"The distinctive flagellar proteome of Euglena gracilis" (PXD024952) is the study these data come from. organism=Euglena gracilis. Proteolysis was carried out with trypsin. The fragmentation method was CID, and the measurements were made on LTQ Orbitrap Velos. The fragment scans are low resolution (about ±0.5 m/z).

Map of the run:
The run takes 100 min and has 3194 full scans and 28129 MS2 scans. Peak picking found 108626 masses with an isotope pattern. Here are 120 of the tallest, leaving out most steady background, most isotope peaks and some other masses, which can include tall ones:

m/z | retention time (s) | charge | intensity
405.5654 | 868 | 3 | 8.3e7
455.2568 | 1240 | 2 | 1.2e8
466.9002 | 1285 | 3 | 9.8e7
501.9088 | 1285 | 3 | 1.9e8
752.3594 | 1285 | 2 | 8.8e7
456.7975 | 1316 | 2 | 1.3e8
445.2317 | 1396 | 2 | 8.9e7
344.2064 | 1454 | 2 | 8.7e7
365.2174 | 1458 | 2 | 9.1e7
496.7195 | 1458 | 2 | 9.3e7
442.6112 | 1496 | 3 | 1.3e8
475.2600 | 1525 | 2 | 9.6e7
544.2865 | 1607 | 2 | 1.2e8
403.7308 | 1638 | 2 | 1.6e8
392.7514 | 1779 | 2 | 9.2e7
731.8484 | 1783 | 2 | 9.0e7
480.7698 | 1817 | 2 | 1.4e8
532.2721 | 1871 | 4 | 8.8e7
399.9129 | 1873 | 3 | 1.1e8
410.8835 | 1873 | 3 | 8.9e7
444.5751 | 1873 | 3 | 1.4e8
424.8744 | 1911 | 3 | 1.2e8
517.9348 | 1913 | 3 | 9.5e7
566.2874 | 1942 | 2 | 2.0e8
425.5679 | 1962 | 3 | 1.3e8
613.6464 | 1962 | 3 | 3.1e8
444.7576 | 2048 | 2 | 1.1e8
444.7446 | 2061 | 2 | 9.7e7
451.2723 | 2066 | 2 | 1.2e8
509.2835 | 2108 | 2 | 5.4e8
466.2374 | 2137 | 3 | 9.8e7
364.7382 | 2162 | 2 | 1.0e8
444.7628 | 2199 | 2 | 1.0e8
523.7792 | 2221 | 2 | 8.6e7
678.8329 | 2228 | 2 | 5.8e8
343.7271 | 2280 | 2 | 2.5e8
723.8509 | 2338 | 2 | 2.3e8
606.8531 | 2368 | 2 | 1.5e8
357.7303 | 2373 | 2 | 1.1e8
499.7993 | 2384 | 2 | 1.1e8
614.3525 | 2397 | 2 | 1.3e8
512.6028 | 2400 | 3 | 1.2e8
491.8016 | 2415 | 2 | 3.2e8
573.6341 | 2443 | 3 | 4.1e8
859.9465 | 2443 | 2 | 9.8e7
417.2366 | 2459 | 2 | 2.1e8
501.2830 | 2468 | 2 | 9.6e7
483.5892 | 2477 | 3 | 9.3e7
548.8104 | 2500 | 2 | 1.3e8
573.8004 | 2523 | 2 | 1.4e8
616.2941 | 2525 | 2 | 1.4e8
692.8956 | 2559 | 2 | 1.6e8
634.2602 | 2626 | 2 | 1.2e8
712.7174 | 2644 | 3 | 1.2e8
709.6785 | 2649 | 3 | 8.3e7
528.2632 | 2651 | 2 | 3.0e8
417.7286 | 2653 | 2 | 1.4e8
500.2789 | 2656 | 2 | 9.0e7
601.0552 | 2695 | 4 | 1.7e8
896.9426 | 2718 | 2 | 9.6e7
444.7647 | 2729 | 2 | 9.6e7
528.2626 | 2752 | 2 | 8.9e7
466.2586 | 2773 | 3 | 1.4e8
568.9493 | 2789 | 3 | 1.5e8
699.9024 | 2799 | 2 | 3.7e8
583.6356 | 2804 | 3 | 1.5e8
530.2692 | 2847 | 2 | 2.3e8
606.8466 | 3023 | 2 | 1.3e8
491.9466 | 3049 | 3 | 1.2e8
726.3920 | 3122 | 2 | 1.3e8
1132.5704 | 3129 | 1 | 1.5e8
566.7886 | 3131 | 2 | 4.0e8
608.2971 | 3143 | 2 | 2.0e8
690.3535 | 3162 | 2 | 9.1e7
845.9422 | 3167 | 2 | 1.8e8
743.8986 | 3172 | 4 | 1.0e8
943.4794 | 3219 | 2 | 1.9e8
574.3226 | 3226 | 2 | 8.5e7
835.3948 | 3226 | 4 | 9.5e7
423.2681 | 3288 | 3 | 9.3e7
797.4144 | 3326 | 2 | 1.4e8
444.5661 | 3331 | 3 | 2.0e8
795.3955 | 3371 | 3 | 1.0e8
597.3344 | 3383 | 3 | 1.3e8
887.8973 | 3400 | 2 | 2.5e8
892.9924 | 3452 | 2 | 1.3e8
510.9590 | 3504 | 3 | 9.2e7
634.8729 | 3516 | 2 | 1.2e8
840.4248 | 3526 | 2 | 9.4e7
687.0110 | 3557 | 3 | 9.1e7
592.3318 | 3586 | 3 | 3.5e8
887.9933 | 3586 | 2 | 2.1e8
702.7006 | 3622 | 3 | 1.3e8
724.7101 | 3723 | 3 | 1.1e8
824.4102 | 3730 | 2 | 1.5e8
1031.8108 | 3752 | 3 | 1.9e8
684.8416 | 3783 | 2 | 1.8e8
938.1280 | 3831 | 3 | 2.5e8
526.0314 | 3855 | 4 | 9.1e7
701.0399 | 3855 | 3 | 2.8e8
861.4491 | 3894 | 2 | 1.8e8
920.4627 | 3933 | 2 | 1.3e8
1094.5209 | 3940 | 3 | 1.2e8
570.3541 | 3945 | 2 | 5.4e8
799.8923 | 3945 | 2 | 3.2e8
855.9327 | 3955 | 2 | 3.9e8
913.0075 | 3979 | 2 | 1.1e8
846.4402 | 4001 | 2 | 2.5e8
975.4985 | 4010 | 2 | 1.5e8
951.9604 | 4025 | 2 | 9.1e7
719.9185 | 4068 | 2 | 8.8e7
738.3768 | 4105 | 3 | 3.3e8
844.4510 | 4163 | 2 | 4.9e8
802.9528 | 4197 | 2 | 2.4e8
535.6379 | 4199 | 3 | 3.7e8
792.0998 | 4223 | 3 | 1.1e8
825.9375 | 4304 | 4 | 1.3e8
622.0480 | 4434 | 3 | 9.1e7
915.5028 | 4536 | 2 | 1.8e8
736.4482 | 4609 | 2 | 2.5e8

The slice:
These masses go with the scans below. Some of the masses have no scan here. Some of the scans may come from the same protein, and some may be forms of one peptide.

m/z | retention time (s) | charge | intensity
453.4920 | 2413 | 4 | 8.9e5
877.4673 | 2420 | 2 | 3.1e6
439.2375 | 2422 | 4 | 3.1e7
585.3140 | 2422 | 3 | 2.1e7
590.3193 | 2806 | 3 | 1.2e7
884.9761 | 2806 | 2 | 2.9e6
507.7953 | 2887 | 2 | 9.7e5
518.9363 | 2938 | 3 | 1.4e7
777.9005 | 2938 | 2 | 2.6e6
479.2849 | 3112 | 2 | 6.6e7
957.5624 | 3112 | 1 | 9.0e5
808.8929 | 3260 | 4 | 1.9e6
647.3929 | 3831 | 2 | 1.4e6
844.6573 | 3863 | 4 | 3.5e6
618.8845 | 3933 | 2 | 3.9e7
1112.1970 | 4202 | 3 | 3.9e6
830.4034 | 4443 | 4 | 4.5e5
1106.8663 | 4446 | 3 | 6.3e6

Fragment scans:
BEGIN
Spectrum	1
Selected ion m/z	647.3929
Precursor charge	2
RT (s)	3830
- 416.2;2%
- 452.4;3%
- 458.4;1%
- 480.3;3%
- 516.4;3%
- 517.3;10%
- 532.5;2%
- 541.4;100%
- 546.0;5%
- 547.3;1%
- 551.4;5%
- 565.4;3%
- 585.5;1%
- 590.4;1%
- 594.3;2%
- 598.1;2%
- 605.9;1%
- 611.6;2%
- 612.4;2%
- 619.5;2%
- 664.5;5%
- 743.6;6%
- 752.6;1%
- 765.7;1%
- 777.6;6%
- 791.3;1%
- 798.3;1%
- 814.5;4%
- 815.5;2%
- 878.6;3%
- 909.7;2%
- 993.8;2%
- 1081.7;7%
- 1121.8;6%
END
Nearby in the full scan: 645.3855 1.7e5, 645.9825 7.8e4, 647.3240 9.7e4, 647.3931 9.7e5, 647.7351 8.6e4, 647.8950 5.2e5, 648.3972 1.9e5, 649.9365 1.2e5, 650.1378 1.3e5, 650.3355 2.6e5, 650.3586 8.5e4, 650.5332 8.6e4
Assigned peaks:
  452.4 a5
  480.3 b5
  517.3 y4
  541.4 y10++
  551.4 b6
  598.1 y11++
  612.4 y5-H2O
  664.5 b7
  743.6 y6
  777.6 b8
  814.5 y7
  815.5 y7 iso1
  878.6 b9
  1081.7 y10
Potential peptides: {"VLPGLAILTD(cam)KP": "40%", "VLPGLAILTDK(cam)P": "30%"}
Positional isomers that this scan does not fully resolve.
Source protein: Phosphoglycerate kinase (PGKS, Q66PT2, Euglena gracilis), if the peptide is right

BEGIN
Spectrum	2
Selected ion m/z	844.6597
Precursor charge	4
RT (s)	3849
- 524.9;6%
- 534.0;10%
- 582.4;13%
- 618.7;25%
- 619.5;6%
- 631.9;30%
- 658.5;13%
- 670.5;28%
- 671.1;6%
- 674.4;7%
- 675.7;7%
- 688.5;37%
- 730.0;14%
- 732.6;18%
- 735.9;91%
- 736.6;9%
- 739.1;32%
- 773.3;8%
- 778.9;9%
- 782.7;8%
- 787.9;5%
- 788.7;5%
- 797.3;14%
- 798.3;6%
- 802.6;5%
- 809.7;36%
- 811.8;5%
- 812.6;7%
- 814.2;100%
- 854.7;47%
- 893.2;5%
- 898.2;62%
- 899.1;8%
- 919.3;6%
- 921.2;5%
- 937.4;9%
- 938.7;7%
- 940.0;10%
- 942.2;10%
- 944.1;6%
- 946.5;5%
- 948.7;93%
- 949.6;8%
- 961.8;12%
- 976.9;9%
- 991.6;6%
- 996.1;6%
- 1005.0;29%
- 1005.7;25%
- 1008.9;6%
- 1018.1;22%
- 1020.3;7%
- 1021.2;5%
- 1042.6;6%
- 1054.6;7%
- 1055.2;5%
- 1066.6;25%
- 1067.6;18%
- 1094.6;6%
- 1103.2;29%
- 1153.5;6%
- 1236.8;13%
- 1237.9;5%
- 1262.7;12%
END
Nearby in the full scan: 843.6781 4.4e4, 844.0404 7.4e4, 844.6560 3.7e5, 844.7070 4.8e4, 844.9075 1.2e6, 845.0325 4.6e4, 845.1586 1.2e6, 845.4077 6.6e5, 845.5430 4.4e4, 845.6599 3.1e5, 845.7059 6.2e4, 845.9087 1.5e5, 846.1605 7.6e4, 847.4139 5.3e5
Assigned peaks:
  534.0 b9++
  582.4 b10++
  631.9 b11++
  688.5 b12++
  739.1 b13++
  782.7 b14++
  898.2 y16-H2O++
  919.3 b8-H2O
  937.4 b8
  961.8 b17++
  1018.1 b18++
  1066.6 b9 or b19++
  1262.7 b11
Potential peptides: {"C(cam)SAEFKDVEPVITSDENIPDDLMALD(cam)IGPK": "10%", "C(cam)SAEFKDVEPVITSDENIPD(cam)DLMALDIGPK": "10%", "C(cam)SAEFKDVEPVITSDENIPDDLM(cam)ALDIGPK": "5%", "C(cam)SAEFKDVEPVITSDENIPDD(cam)LMALDIGPK": "5%"}
Positional isomers that this scan does not fully resolve.
Source protein: Phosphoglycerate kinase (PGKS, Q66PT2, Euglena gracilis), if the peptide is right

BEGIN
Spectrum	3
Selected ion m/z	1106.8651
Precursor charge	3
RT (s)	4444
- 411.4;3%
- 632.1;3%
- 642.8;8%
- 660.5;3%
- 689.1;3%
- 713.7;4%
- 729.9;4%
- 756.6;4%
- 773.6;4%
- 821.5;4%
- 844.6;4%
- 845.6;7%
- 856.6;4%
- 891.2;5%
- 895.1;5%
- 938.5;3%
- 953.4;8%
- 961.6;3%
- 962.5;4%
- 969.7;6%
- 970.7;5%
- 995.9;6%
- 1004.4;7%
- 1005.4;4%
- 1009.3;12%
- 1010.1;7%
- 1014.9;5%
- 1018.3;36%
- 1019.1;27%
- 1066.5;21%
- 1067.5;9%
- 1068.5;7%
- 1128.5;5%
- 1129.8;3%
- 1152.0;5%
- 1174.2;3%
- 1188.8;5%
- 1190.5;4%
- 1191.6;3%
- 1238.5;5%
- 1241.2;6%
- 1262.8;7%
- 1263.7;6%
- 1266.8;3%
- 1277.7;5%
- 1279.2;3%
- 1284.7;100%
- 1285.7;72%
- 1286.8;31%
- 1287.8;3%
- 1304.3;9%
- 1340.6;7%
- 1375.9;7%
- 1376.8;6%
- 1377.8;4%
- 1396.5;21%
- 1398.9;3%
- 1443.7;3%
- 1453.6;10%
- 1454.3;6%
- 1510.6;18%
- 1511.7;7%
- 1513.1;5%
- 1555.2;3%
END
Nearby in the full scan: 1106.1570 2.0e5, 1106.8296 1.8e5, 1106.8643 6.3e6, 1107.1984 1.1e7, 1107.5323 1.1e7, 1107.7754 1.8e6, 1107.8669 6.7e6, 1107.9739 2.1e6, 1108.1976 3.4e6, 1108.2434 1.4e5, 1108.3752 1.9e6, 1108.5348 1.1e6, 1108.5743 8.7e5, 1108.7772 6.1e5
Assigned peaks:
  713.7 y7
  844.6 y8
  961.6 b17++
  1009.3 b18-H2O++
  1018.3 b18++
  1066.5 b9
  1067.5 b9 iso1
  1241.2 y23++
  1262.8 b11
  1263.7 b11 iso1
  1266.8 y12-H2O
  1284.7 y12
  1285.7 y12 iso1
  1375.9 b12
  1376.8 b12 iso1
  1453.6 b26++
Potential peptides: {"C(cam)SAEFKDVEPVITSDENIPDDLMALDIGPK": "90%"}
Source protein: Phosphoglycerate kinase (PGKS, Q66PT2, Euglena gracilis)

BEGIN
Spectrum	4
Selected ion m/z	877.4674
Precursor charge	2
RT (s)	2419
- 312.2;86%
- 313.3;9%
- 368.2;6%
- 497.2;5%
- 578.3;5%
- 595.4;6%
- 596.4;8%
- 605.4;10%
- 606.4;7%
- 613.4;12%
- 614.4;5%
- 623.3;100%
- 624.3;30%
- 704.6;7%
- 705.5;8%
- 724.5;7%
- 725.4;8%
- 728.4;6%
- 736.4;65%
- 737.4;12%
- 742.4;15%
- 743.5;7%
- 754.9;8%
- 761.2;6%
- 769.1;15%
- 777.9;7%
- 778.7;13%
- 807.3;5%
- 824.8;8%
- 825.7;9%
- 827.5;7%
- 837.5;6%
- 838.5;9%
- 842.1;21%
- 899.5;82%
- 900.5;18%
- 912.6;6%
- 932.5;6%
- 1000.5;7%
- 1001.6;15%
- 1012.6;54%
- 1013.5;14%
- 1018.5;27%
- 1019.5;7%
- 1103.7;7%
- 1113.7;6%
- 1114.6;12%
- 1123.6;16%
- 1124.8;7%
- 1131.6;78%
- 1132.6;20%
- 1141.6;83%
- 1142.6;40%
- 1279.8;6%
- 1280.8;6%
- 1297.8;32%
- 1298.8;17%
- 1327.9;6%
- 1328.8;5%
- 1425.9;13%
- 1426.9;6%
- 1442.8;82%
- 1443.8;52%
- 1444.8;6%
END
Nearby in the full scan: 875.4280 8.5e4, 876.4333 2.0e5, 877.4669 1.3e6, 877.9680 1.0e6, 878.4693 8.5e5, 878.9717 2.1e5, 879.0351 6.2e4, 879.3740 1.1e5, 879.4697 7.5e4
Assigned peaks:
  312.2 y2
  497.2 b5-NH3
  595.4 b6-H2O
  596.4 b6-NH3
  605.4 y5-H2O
  613.4 b6
  614.4 b6 iso1
  623.3 y5
  624.3 y5 iso1
  724.5 b7-H2O
  725.4 b7-NH3
  736.4 y6
  737.4 y6 iso1
  742.4 b7
  743.5 b7 iso1
  769.1 y13-H2O++
  777.9 y13++
  827.5 a8
  837.5 b8-H2O
  838.5 b8-NH3
  842.1 y14++
  899.5 y7
  900.5 y7 iso1
  1000.5 b9-H2O
  1001.6 b9-NH3
  1012.6 y8
  1013.5 y8 iso1
  1018.5 b9
  1019.5 b9 iso1
  1103.7 a10
  1113.7 b10-H2O
  1114.6 b10-NH3
  1123.6 y9-H2O
  1124.8 y9-H2O iso1
  1131.6 b10
  1132.6 b10 iso1
  1141.6 y9
  1142.6 y9 iso1
  1279.8 y11-H2O
  1280.8 y11-H2O iso1
  1297.8 y11
  1298.8 y11 iso1
  1327.9 b12
  1328.8 b12 iso1
  1442.8 b13
  1443.8 b13 iso1
Potential peptides: {"AKEQGVEIYLPVDHR": "99%"}
Source protein: Phosphoglycerate kinase (PGKS, Q66PT2, Euglena gracilis)

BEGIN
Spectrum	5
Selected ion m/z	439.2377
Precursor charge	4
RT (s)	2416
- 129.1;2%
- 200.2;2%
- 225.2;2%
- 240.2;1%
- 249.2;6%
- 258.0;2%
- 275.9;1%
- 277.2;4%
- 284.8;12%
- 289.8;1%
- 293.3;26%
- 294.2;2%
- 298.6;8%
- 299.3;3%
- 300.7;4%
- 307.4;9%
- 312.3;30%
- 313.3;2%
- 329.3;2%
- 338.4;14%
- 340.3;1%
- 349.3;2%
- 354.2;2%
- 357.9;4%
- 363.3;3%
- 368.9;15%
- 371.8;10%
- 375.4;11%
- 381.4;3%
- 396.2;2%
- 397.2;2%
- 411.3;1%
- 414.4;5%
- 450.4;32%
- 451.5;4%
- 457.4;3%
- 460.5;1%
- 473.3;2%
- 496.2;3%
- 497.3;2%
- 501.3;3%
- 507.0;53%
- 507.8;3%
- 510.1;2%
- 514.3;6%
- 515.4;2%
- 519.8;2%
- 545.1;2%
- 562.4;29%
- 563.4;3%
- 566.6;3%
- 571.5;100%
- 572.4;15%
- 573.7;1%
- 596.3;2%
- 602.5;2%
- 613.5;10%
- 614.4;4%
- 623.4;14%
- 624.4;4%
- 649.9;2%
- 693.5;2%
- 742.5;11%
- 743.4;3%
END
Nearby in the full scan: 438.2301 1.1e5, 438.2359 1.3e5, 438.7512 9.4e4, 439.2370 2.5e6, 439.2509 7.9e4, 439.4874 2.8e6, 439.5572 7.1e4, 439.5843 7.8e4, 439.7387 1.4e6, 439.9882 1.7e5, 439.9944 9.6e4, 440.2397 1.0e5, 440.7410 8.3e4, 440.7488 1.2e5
The same neutral mass as scan 4, at another charge and at about the same time. Recurring here: that scan's b6, b7, y2 and y5.
Assigned peaks:
  307.4 b6++
  312.3 y2
  338.4 y8+++
  368.9 y6++
  371.8 b7++
  450.4 y7++
  457.4 b4
  507.0 y8++
  514.3 b5
  515.4 b5 iso1
  566.6 b10++
  571.5 y9++
  613.5 b6
  614.4 b6 iso1
  623.4 y5
  624.4 y5 iso1
  742.5 b7
  743.4 b7 iso1
Potential peptides: {"AKEQGVEIYLPVDHR": "99%"}
Source protein: Phosphoglycerate kinase (PGKS, Q66PT2, Euglena gracilis)

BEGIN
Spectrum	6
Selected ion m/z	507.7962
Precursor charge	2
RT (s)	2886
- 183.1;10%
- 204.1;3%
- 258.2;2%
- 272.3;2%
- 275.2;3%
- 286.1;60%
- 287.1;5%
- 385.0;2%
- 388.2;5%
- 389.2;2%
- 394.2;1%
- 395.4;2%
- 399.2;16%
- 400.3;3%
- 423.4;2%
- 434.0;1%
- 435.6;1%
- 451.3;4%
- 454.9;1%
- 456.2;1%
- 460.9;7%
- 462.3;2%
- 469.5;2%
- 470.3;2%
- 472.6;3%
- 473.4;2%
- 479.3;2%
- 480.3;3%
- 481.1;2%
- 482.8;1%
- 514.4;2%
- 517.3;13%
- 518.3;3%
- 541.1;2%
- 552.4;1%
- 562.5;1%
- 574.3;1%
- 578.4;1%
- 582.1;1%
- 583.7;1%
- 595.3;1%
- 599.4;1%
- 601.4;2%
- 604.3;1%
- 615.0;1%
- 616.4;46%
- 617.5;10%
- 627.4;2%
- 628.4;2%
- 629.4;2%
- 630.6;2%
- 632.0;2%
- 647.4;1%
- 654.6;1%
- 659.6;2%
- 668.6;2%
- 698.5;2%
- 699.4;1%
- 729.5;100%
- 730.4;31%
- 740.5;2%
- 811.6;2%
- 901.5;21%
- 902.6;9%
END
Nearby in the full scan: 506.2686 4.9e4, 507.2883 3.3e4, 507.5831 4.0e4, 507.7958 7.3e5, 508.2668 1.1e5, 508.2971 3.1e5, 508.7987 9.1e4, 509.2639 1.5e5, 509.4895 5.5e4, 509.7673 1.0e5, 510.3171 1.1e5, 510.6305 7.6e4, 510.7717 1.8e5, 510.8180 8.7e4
Assigned peaks:
  204.1 y2
  275.2 y3
  286.1 b2
  388.2 y4
  389.2 y4 iso1
  399.2 b3
  400.3 b3 iso1
  451.3 y8++
  480.3 b4-H2O
  517.3 y5
  518.3 y5 iso1
  616.4 y6
  617.5 y6 iso1
  729.5 y7
  730.4 y7 iso1
  811.6 b7
  901.5 y8
  902.6 y8 iso1
Potential peptides: {"ID(cam)IVELAGK": "90%"}
Source protein: Phosphoglycerate kinase (PGKS, Q66PT2, Euglena gracilis)

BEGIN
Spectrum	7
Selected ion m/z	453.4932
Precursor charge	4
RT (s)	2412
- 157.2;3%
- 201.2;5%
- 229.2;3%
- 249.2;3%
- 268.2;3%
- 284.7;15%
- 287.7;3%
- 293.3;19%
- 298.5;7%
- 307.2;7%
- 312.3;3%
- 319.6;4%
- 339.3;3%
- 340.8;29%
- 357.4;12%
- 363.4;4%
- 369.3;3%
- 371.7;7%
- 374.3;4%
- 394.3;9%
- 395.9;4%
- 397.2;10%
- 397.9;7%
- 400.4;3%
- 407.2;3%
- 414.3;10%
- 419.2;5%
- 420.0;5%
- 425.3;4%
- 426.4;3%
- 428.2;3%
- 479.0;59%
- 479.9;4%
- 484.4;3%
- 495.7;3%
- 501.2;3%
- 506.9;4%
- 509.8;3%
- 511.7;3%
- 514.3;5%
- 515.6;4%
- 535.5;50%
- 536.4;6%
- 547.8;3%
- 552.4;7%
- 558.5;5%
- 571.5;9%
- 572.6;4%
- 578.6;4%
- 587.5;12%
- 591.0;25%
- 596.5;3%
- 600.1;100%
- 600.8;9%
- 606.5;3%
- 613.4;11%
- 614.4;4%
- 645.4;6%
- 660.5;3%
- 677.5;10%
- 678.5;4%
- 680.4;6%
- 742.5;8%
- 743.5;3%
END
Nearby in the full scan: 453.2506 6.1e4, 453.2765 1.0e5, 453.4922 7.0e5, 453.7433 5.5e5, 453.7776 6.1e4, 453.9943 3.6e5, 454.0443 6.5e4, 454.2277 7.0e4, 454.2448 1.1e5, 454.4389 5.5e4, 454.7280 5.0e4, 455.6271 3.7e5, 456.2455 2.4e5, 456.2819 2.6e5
Assigned peaks:
  340.8 y5++
  357.4 y8+++
  369.3 y2
  397.2 y6++
  479.0 y7++
  484.4 y3
  514.3 b5
  535.5 y8++
  591.0 y9-H2O++
  600.1 y9++
  613.4 b6
  614.4 b6 iso1
  680.4 y5
  742.5 b7
  743.5 b7 iso1
Potential peptides: {"AKEQGVEIYLPVDH(cam)R": "35%", "AKEQGVEIYLPVD(cam)HR": "35%"}
Positional isomers that this scan does not fully resolve.
Source protein: Phosphoglycerate kinase (PGKS, Q66PT2, Euglena gracilis), if the peptide is right

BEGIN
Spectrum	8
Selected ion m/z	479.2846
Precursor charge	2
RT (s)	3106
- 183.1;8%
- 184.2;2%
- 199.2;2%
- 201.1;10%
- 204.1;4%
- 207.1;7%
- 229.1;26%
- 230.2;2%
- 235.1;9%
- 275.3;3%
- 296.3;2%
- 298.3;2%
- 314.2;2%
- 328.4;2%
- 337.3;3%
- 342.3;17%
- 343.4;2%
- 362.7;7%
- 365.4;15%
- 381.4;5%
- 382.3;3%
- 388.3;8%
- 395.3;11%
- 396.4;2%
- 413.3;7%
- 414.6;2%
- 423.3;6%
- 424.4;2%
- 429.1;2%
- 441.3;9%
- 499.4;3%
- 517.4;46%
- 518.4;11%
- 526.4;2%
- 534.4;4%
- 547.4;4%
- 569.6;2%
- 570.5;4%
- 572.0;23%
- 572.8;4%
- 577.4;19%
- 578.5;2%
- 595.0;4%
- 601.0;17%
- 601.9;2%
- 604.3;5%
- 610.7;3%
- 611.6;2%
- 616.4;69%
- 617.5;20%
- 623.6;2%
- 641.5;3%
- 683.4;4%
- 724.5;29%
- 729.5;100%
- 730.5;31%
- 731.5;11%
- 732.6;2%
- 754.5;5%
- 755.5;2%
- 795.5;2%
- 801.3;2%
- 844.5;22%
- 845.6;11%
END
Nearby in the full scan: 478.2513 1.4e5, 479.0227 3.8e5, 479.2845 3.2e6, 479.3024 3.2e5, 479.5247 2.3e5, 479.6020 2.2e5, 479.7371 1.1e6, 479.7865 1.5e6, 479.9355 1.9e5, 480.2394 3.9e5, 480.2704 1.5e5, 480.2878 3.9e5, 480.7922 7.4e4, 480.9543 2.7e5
Against scan 6, the neutral mass is about 57.02 Da lighter. Recurring here: scan 6's y2, y3, y4, y5, y6 and y7. Shifted by that mass: that scan's b2 to 229.1, b3 to 342.3, b7 to 754.5, y8 to 844.5.
Assigned peaks:
  201.1 a2
  204.1 y2
  229.1 b2
  275.3 y3
  314.2 a3
  342.3 b3
  365.4 y7++
  388.3 y4
  413.3 a4
  423.3 b4-H2O
  424.4 b4-H2O iso1
  441.3 b4
  499.4 y5-H2O
  517.4 y5
  518.4 y5 iso1
  570.5 b5
  616.4 y6
  617.5 y6 iso1
  683.4 b6
  729.5 y7
  730.5 y7 iso1
  754.5 b7
  755.5 b7 iso1
  844.5 y8
  845.6 y8 iso1
Potential peptides: {"IDIVELAGK": "99%"}
Source protein: Phosphoglycerate kinase (PGKS, Q66PT2, Euglena gracilis)

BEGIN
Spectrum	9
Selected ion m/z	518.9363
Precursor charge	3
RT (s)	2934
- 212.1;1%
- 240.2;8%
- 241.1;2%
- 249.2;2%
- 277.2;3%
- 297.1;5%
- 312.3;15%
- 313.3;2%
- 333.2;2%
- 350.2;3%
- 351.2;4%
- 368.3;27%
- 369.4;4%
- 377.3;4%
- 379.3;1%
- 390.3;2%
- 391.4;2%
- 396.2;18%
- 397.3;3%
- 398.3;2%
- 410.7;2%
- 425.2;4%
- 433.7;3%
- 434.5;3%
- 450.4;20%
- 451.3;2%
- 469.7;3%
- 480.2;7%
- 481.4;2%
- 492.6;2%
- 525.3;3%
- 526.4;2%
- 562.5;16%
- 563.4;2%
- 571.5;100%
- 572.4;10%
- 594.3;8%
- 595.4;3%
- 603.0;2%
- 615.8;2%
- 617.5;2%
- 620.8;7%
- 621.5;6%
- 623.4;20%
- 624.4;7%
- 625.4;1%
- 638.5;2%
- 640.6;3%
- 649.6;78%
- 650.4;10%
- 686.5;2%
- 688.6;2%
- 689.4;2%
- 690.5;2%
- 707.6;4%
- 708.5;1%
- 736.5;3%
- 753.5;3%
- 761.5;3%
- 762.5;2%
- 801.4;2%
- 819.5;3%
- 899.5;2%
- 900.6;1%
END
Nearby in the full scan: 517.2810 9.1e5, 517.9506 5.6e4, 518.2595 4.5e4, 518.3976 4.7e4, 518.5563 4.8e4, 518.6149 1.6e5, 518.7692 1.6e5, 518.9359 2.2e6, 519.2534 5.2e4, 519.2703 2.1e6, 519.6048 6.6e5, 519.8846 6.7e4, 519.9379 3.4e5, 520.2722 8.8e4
Compared with scan 4, this peptide measures about 199.13 Da lighter. Recurring here: that scan's y2, y5 and y6. Moved by the same mass: that scan's b9 to 819.5 (b7 here).
Assigned peaks:
  240.2 b2-H2O
  312.3 y2
  396.2 b4-H2O
  450.4 y7++
  562.5 y9-H2O++
  571.5 y9++
  623.4 y5
  624.4 y5 iso1
  649.6 y11++
  736.5 y6
  819.5 b7
Potential peptides: {"EQGVEIYLPVDHR": "99%"}
Source protein: Phosphoglycerate kinase (PGKS, Q66PT2, Euglena gracilis)

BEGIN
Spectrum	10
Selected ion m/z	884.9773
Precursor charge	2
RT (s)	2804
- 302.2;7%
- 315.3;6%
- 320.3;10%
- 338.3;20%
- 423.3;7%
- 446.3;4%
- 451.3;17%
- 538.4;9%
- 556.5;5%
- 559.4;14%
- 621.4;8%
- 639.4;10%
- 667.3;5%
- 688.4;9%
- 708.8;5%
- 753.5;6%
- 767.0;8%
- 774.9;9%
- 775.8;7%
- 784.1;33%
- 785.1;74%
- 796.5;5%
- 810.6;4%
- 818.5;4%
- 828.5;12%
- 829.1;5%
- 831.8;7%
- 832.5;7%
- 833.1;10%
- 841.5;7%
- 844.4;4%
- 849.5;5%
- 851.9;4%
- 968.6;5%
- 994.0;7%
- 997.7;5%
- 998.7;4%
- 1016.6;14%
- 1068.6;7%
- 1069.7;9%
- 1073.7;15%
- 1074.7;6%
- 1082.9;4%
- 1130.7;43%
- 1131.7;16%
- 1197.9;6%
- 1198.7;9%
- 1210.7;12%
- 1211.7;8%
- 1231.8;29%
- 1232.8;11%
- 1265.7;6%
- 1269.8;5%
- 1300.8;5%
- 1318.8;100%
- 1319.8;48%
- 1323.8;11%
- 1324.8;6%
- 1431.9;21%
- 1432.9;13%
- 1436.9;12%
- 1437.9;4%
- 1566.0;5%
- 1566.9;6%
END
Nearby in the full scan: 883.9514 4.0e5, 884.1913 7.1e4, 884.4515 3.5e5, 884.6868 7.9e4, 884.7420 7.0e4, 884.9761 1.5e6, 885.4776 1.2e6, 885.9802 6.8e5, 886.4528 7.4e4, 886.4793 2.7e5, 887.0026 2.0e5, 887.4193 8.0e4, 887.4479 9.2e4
Assigned peaks:
  315.3 y3-H2O
  320.3 b3-H2O
  338.3 b3
  423.3 a4
  446.3 y4
  451.3 b4
  538.4 b5
  559.4 y5
  621.4 b6-H2O
  639.4 b6
  688.4 y6
  753.5 b8
  785.1 y16++
  810.6 b9
  828.5 y17++
  968.6 b11
  1016.6 y10
  1073.7 y11
  1074.7 y11 iso1
  1130.7 y12
  1131.7 y12 iso1
  1210.7 b13
  1211.7 b13 iso1
  1231.8 y13
  1232.8 y13 iso1
  1300.8 y14-H2O
  1318.8 y14
  1319.8 y14 iso1
  1323.8 b14
  1324.8 b14 iso1
  1431.9 y15
  1432.9 y15 iso1
  1436.9 b15
  1437.9 b15 iso1
  1566.0 b16
  1566.9 b16 iso1
Potential peptides: {"LSHISTGGGASLELLEGK": "99%"}
Source protein: Phosphoglycerate kinase (PGKS, Q66PT2, Euglena gracilis)

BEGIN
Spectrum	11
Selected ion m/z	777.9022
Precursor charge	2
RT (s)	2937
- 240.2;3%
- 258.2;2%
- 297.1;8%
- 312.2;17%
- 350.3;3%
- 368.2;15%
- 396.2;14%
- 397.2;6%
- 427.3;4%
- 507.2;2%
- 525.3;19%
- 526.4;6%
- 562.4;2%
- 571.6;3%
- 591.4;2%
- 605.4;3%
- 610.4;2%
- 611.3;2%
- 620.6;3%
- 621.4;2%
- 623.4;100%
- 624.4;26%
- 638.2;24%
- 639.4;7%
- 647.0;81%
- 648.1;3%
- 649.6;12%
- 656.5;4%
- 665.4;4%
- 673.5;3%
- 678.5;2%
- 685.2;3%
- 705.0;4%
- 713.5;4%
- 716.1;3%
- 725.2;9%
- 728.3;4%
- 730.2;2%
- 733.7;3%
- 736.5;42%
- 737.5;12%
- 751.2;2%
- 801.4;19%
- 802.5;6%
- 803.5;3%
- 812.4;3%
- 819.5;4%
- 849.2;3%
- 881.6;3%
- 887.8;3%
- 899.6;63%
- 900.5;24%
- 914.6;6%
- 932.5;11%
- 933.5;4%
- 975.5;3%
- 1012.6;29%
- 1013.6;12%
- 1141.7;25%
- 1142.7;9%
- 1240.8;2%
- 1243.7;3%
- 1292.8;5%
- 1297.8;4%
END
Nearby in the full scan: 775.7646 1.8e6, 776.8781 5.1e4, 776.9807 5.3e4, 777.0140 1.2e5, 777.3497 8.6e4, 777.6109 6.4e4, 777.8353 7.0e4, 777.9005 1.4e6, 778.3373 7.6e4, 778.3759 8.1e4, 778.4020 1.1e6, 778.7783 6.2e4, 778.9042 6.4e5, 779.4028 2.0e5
The same neutral mass as scan 9, in a different charge state and at about the same time. Recurring here: scan 9's b7, y2, y5, y6 and y11++.
Assigned peaks:
  240.2 b2-H2O
  258.2 b2
  297.1 b3-H2O
  312.2 y2
  396.2 b4-H2O
  427.3 y3
  525.3 b5-H2O
  605.4 y5-H2O
  623.4 y5
  624.4 y5 iso1
  649.6 y11++
  656.5 b6
  713.5 y12++
  736.5 y6
  737.5 y6 iso1
  801.4 b7-H2O
  819.5 b7
  899.6 y7
  900.5 y7 iso1
  914.6 b8-H2O
  932.5 b8
  933.5 b8 iso1
  1012.6 y8
  1013.6 y8 iso1
  1141.7 y9
  1142.7 y9 iso1
  1240.8 y10
  1243.7 b11
  1297.8 y11
Potential peptides: {"EQGVEIYLPVDHR": "99%"}
Source protein: Phosphoglycerate kinase (PGKS, Q66PT2, Euglena gracilis)

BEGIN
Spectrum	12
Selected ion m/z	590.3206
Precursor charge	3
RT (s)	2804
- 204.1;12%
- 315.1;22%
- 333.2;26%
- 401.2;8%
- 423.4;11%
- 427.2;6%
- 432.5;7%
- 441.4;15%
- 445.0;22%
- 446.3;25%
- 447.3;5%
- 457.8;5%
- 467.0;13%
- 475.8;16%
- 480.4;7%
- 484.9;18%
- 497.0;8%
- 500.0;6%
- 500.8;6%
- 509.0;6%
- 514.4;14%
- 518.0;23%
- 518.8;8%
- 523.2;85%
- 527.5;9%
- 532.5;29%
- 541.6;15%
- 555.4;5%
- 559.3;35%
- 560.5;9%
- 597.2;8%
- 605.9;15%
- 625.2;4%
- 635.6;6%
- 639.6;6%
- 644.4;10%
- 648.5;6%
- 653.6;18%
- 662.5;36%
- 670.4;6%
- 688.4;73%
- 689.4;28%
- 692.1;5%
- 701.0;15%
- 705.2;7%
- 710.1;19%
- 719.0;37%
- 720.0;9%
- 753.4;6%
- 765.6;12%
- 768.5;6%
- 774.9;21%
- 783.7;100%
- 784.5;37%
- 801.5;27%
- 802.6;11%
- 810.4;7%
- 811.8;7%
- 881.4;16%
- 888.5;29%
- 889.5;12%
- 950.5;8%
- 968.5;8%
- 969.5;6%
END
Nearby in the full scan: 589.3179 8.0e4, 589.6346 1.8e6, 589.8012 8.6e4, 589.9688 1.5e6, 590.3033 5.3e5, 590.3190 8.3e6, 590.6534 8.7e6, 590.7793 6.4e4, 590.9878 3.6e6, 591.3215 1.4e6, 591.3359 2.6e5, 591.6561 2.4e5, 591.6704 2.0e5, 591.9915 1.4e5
The same neutral mass as scan 10, at another charge and at about the same time. The peaks in common include scan 10's b8, b9, b11, y4, y5 and y6.
Assigned peaks:
  204.1 y2
  315.1 y3-H2O
  333.2 y3
  401.2 y7++
  441.4 b10++
  445.0 y8++
  446.3 y4
  447.3 y4 iso1
  475.8 b11-H2O++
  480.4 y9++
  484.9 b11++
  509.0 y10++
  532.5 b12-H2O++
  541.6 b12++
  559.3 y5
  560.5 y5 iso1
  605.9 b13++
  662.5 b14++
  670.4 y6-H2O
  688.4 y6
  689.4 y6 iso1
  719.0 b15++
  753.4 b8
  783.7 b16++
  801.5 y7
  802.6 y7 iso1
  810.4 b9
  811.8 b17++
  881.4 b10
  888.5 y8
  889.5 y8 iso1
  968.5 b11
  969.5 b11 iso1
Potential peptides: {"LSHISTGGGASLELLEGK": "99%"}
Source protein: Phosphoglycerate kinase (PGKS, Q66PT2, Euglena gracilis)

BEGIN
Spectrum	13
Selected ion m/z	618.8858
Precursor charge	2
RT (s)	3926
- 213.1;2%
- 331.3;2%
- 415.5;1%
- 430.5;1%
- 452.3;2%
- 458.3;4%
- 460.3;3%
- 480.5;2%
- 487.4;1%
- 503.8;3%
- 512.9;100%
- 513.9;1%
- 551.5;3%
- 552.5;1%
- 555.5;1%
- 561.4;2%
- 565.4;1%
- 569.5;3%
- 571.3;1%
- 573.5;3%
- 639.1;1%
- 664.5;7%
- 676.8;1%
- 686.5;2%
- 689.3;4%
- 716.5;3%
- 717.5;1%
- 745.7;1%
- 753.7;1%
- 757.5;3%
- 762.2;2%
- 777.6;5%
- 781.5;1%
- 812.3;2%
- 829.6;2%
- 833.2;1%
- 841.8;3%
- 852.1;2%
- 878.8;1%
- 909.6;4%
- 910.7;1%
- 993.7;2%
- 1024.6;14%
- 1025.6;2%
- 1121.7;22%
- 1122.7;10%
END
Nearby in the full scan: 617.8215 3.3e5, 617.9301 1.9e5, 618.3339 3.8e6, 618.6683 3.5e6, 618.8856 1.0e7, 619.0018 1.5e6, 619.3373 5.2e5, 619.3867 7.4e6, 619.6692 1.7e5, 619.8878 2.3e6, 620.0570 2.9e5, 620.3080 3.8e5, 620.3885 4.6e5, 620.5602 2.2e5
Assigned peaks:
  460.3 y4
  480.5 b5
  503.8 y10-H2O++
  512.9 y10++
  551.5 b6
  552.5 b6 iso1
  561.4 b11++
  569.5 y11++
  573.5 y5
  664.5 b7
  757.5 y7
  777.6 b8
  909.6 y9-H2O
  910.7 y9-H2O iso1
  1024.6 y10
  1025.6 y10 iso1
  1121.7 b11
  1122.7 b11 iso1
Potential peptides: {"VLPGLAILTDKP": "99%"}
Source protein: Phosphoglycerate kinase (PGKS, Q66PT2, Euglena gracilis)

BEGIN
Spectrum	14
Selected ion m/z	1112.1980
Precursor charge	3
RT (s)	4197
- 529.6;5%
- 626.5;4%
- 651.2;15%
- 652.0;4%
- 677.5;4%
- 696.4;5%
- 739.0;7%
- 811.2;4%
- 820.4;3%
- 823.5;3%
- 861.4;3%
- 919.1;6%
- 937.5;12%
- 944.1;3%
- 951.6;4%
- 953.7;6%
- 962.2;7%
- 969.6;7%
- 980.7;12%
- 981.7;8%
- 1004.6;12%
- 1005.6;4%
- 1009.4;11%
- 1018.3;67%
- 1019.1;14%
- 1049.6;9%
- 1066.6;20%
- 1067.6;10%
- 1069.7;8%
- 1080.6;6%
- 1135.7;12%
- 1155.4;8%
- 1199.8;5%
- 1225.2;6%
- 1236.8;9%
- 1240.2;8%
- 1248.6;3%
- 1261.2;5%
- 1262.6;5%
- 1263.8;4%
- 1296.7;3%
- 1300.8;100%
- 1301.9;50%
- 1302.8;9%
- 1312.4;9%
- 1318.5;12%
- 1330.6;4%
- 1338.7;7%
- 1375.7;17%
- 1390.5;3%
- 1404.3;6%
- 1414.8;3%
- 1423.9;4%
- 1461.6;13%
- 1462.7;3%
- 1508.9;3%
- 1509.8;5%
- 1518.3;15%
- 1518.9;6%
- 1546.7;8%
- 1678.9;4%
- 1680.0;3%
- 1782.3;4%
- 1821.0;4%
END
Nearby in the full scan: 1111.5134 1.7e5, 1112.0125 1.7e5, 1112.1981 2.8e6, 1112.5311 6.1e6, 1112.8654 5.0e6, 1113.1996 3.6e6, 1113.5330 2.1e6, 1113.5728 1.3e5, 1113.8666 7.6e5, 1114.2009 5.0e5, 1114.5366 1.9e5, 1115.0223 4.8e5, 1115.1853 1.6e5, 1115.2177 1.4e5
Relative to scan 3, the neutral mass is about 16.00 Da heavier. The peaks in common include that scan's b11, b12 and b18++. Moved by the same mass, divided by the ion's charge: that scan's b26++ to 1461.6, y12 to 1300.8.
Assigned peaks:
  651.2 y12++
  696.4 y7-NH3
  739.0 b13++
  937.5 b8
  980.7 y18++
  1009.4 b18-H2O++ or b18-NH3++
  1018.3 b18++
  1049.6 b9-NH3
  1066.6 b9 or b19++
  1199.8 y22++
  1262.6 b11
  1263.8 b11 iso1
  1300.8 y12
  1301.9 y12 iso1
  1375.7 b12
  1461.6 b26++
  1509.8 y14-H2O
  1546.7 b28++ or b14-NH3
  1678.9 b15
  1680.0 b15 iso1
Potential peptides: {"C(cam)SAEFKDVEPVITSDENIPDDLM(ox)ALDIGPK": "90%"}
Source protein: Phosphoglycerate kinase (PGKS, Q66PT2, Euglena gracilis)

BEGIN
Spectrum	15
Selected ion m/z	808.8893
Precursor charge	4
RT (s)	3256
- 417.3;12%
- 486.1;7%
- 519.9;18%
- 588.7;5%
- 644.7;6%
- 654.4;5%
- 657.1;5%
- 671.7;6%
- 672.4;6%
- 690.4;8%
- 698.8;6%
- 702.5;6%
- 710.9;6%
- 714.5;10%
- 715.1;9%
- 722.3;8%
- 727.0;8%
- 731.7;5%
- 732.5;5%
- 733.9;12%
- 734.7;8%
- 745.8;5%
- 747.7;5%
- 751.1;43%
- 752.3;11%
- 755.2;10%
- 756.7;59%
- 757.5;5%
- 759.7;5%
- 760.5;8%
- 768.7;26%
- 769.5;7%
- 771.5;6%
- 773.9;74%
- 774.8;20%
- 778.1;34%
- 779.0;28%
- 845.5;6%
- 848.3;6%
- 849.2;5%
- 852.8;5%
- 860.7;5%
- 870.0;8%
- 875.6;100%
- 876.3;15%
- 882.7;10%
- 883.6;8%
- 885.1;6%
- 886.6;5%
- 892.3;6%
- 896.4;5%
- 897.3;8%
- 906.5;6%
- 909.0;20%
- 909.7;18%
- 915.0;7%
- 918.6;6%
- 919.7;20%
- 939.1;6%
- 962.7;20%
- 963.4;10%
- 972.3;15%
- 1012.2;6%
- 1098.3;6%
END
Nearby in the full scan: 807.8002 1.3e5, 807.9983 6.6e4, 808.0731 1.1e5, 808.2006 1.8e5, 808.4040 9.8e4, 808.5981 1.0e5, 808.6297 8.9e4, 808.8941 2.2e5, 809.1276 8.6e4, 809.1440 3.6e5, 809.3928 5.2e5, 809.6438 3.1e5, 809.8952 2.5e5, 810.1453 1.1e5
Assigned peaks: none
Potential peptides: none found

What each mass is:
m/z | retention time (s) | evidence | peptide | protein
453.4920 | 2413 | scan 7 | AKEQGVEIYLPVDH(cam)R (only a guess) | PGKS, if the peptide is right
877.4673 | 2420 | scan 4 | AKEQGVEIYLPVDHR | PGKS
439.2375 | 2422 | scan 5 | AKEQGVEIYLPVDHR | PGKS
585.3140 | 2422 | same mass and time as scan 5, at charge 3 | AKEQGVEIYLPVDHR | PGKS
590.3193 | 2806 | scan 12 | LSHISTGGGASLELLEGK | PGKS
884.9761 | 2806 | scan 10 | LSHISTGGGASLELLEGK | PGKS
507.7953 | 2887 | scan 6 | ID(cam)IVELAGK | PGKS
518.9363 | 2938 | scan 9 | EQGVEIYLPVDHR | PGKS
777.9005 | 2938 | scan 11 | EQGVEIYLPVDHR | PGKS
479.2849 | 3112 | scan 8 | IDIVELAGK | PGKS
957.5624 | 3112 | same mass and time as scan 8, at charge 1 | IDIVELAGK | PGKS
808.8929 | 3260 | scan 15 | unassigned | -
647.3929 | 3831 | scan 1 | VLPGLAILTD(cam)KP (only a guess) | PGKS, if the peptide is right
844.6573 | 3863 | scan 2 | C(cam)SAEFKDVEPVITSDENIPDDLMALD(cam)IGPK (only a guess) | PGKS, if the peptide is right
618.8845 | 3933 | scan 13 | VLPGLAILTDKP | PGKS
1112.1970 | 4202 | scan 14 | C(cam)SAEFKDVEPVITSDENIPDDLM(ox)ALDIGPK | PGKS
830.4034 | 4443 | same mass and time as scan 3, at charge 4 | C(cam)SAEFKDVEPVITSDENIPDDLMALDIGPK | PGKS
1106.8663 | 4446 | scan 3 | C(cam)SAEFKDVEPVITSDENIPDDLMALDIGPK | PGKS

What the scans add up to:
- Scans 3, 4, 5, 6, 8, 9, 10, 11, 12, 13 and 14: 6 peptides of Phosphoglycerate kinase (PGKS, Q66PT2, Euglena gracilis). These scans cover residues 259-267, 272-316 and 385-414 of its 414 residues. Scans 1, 2 and 7 may belong here too.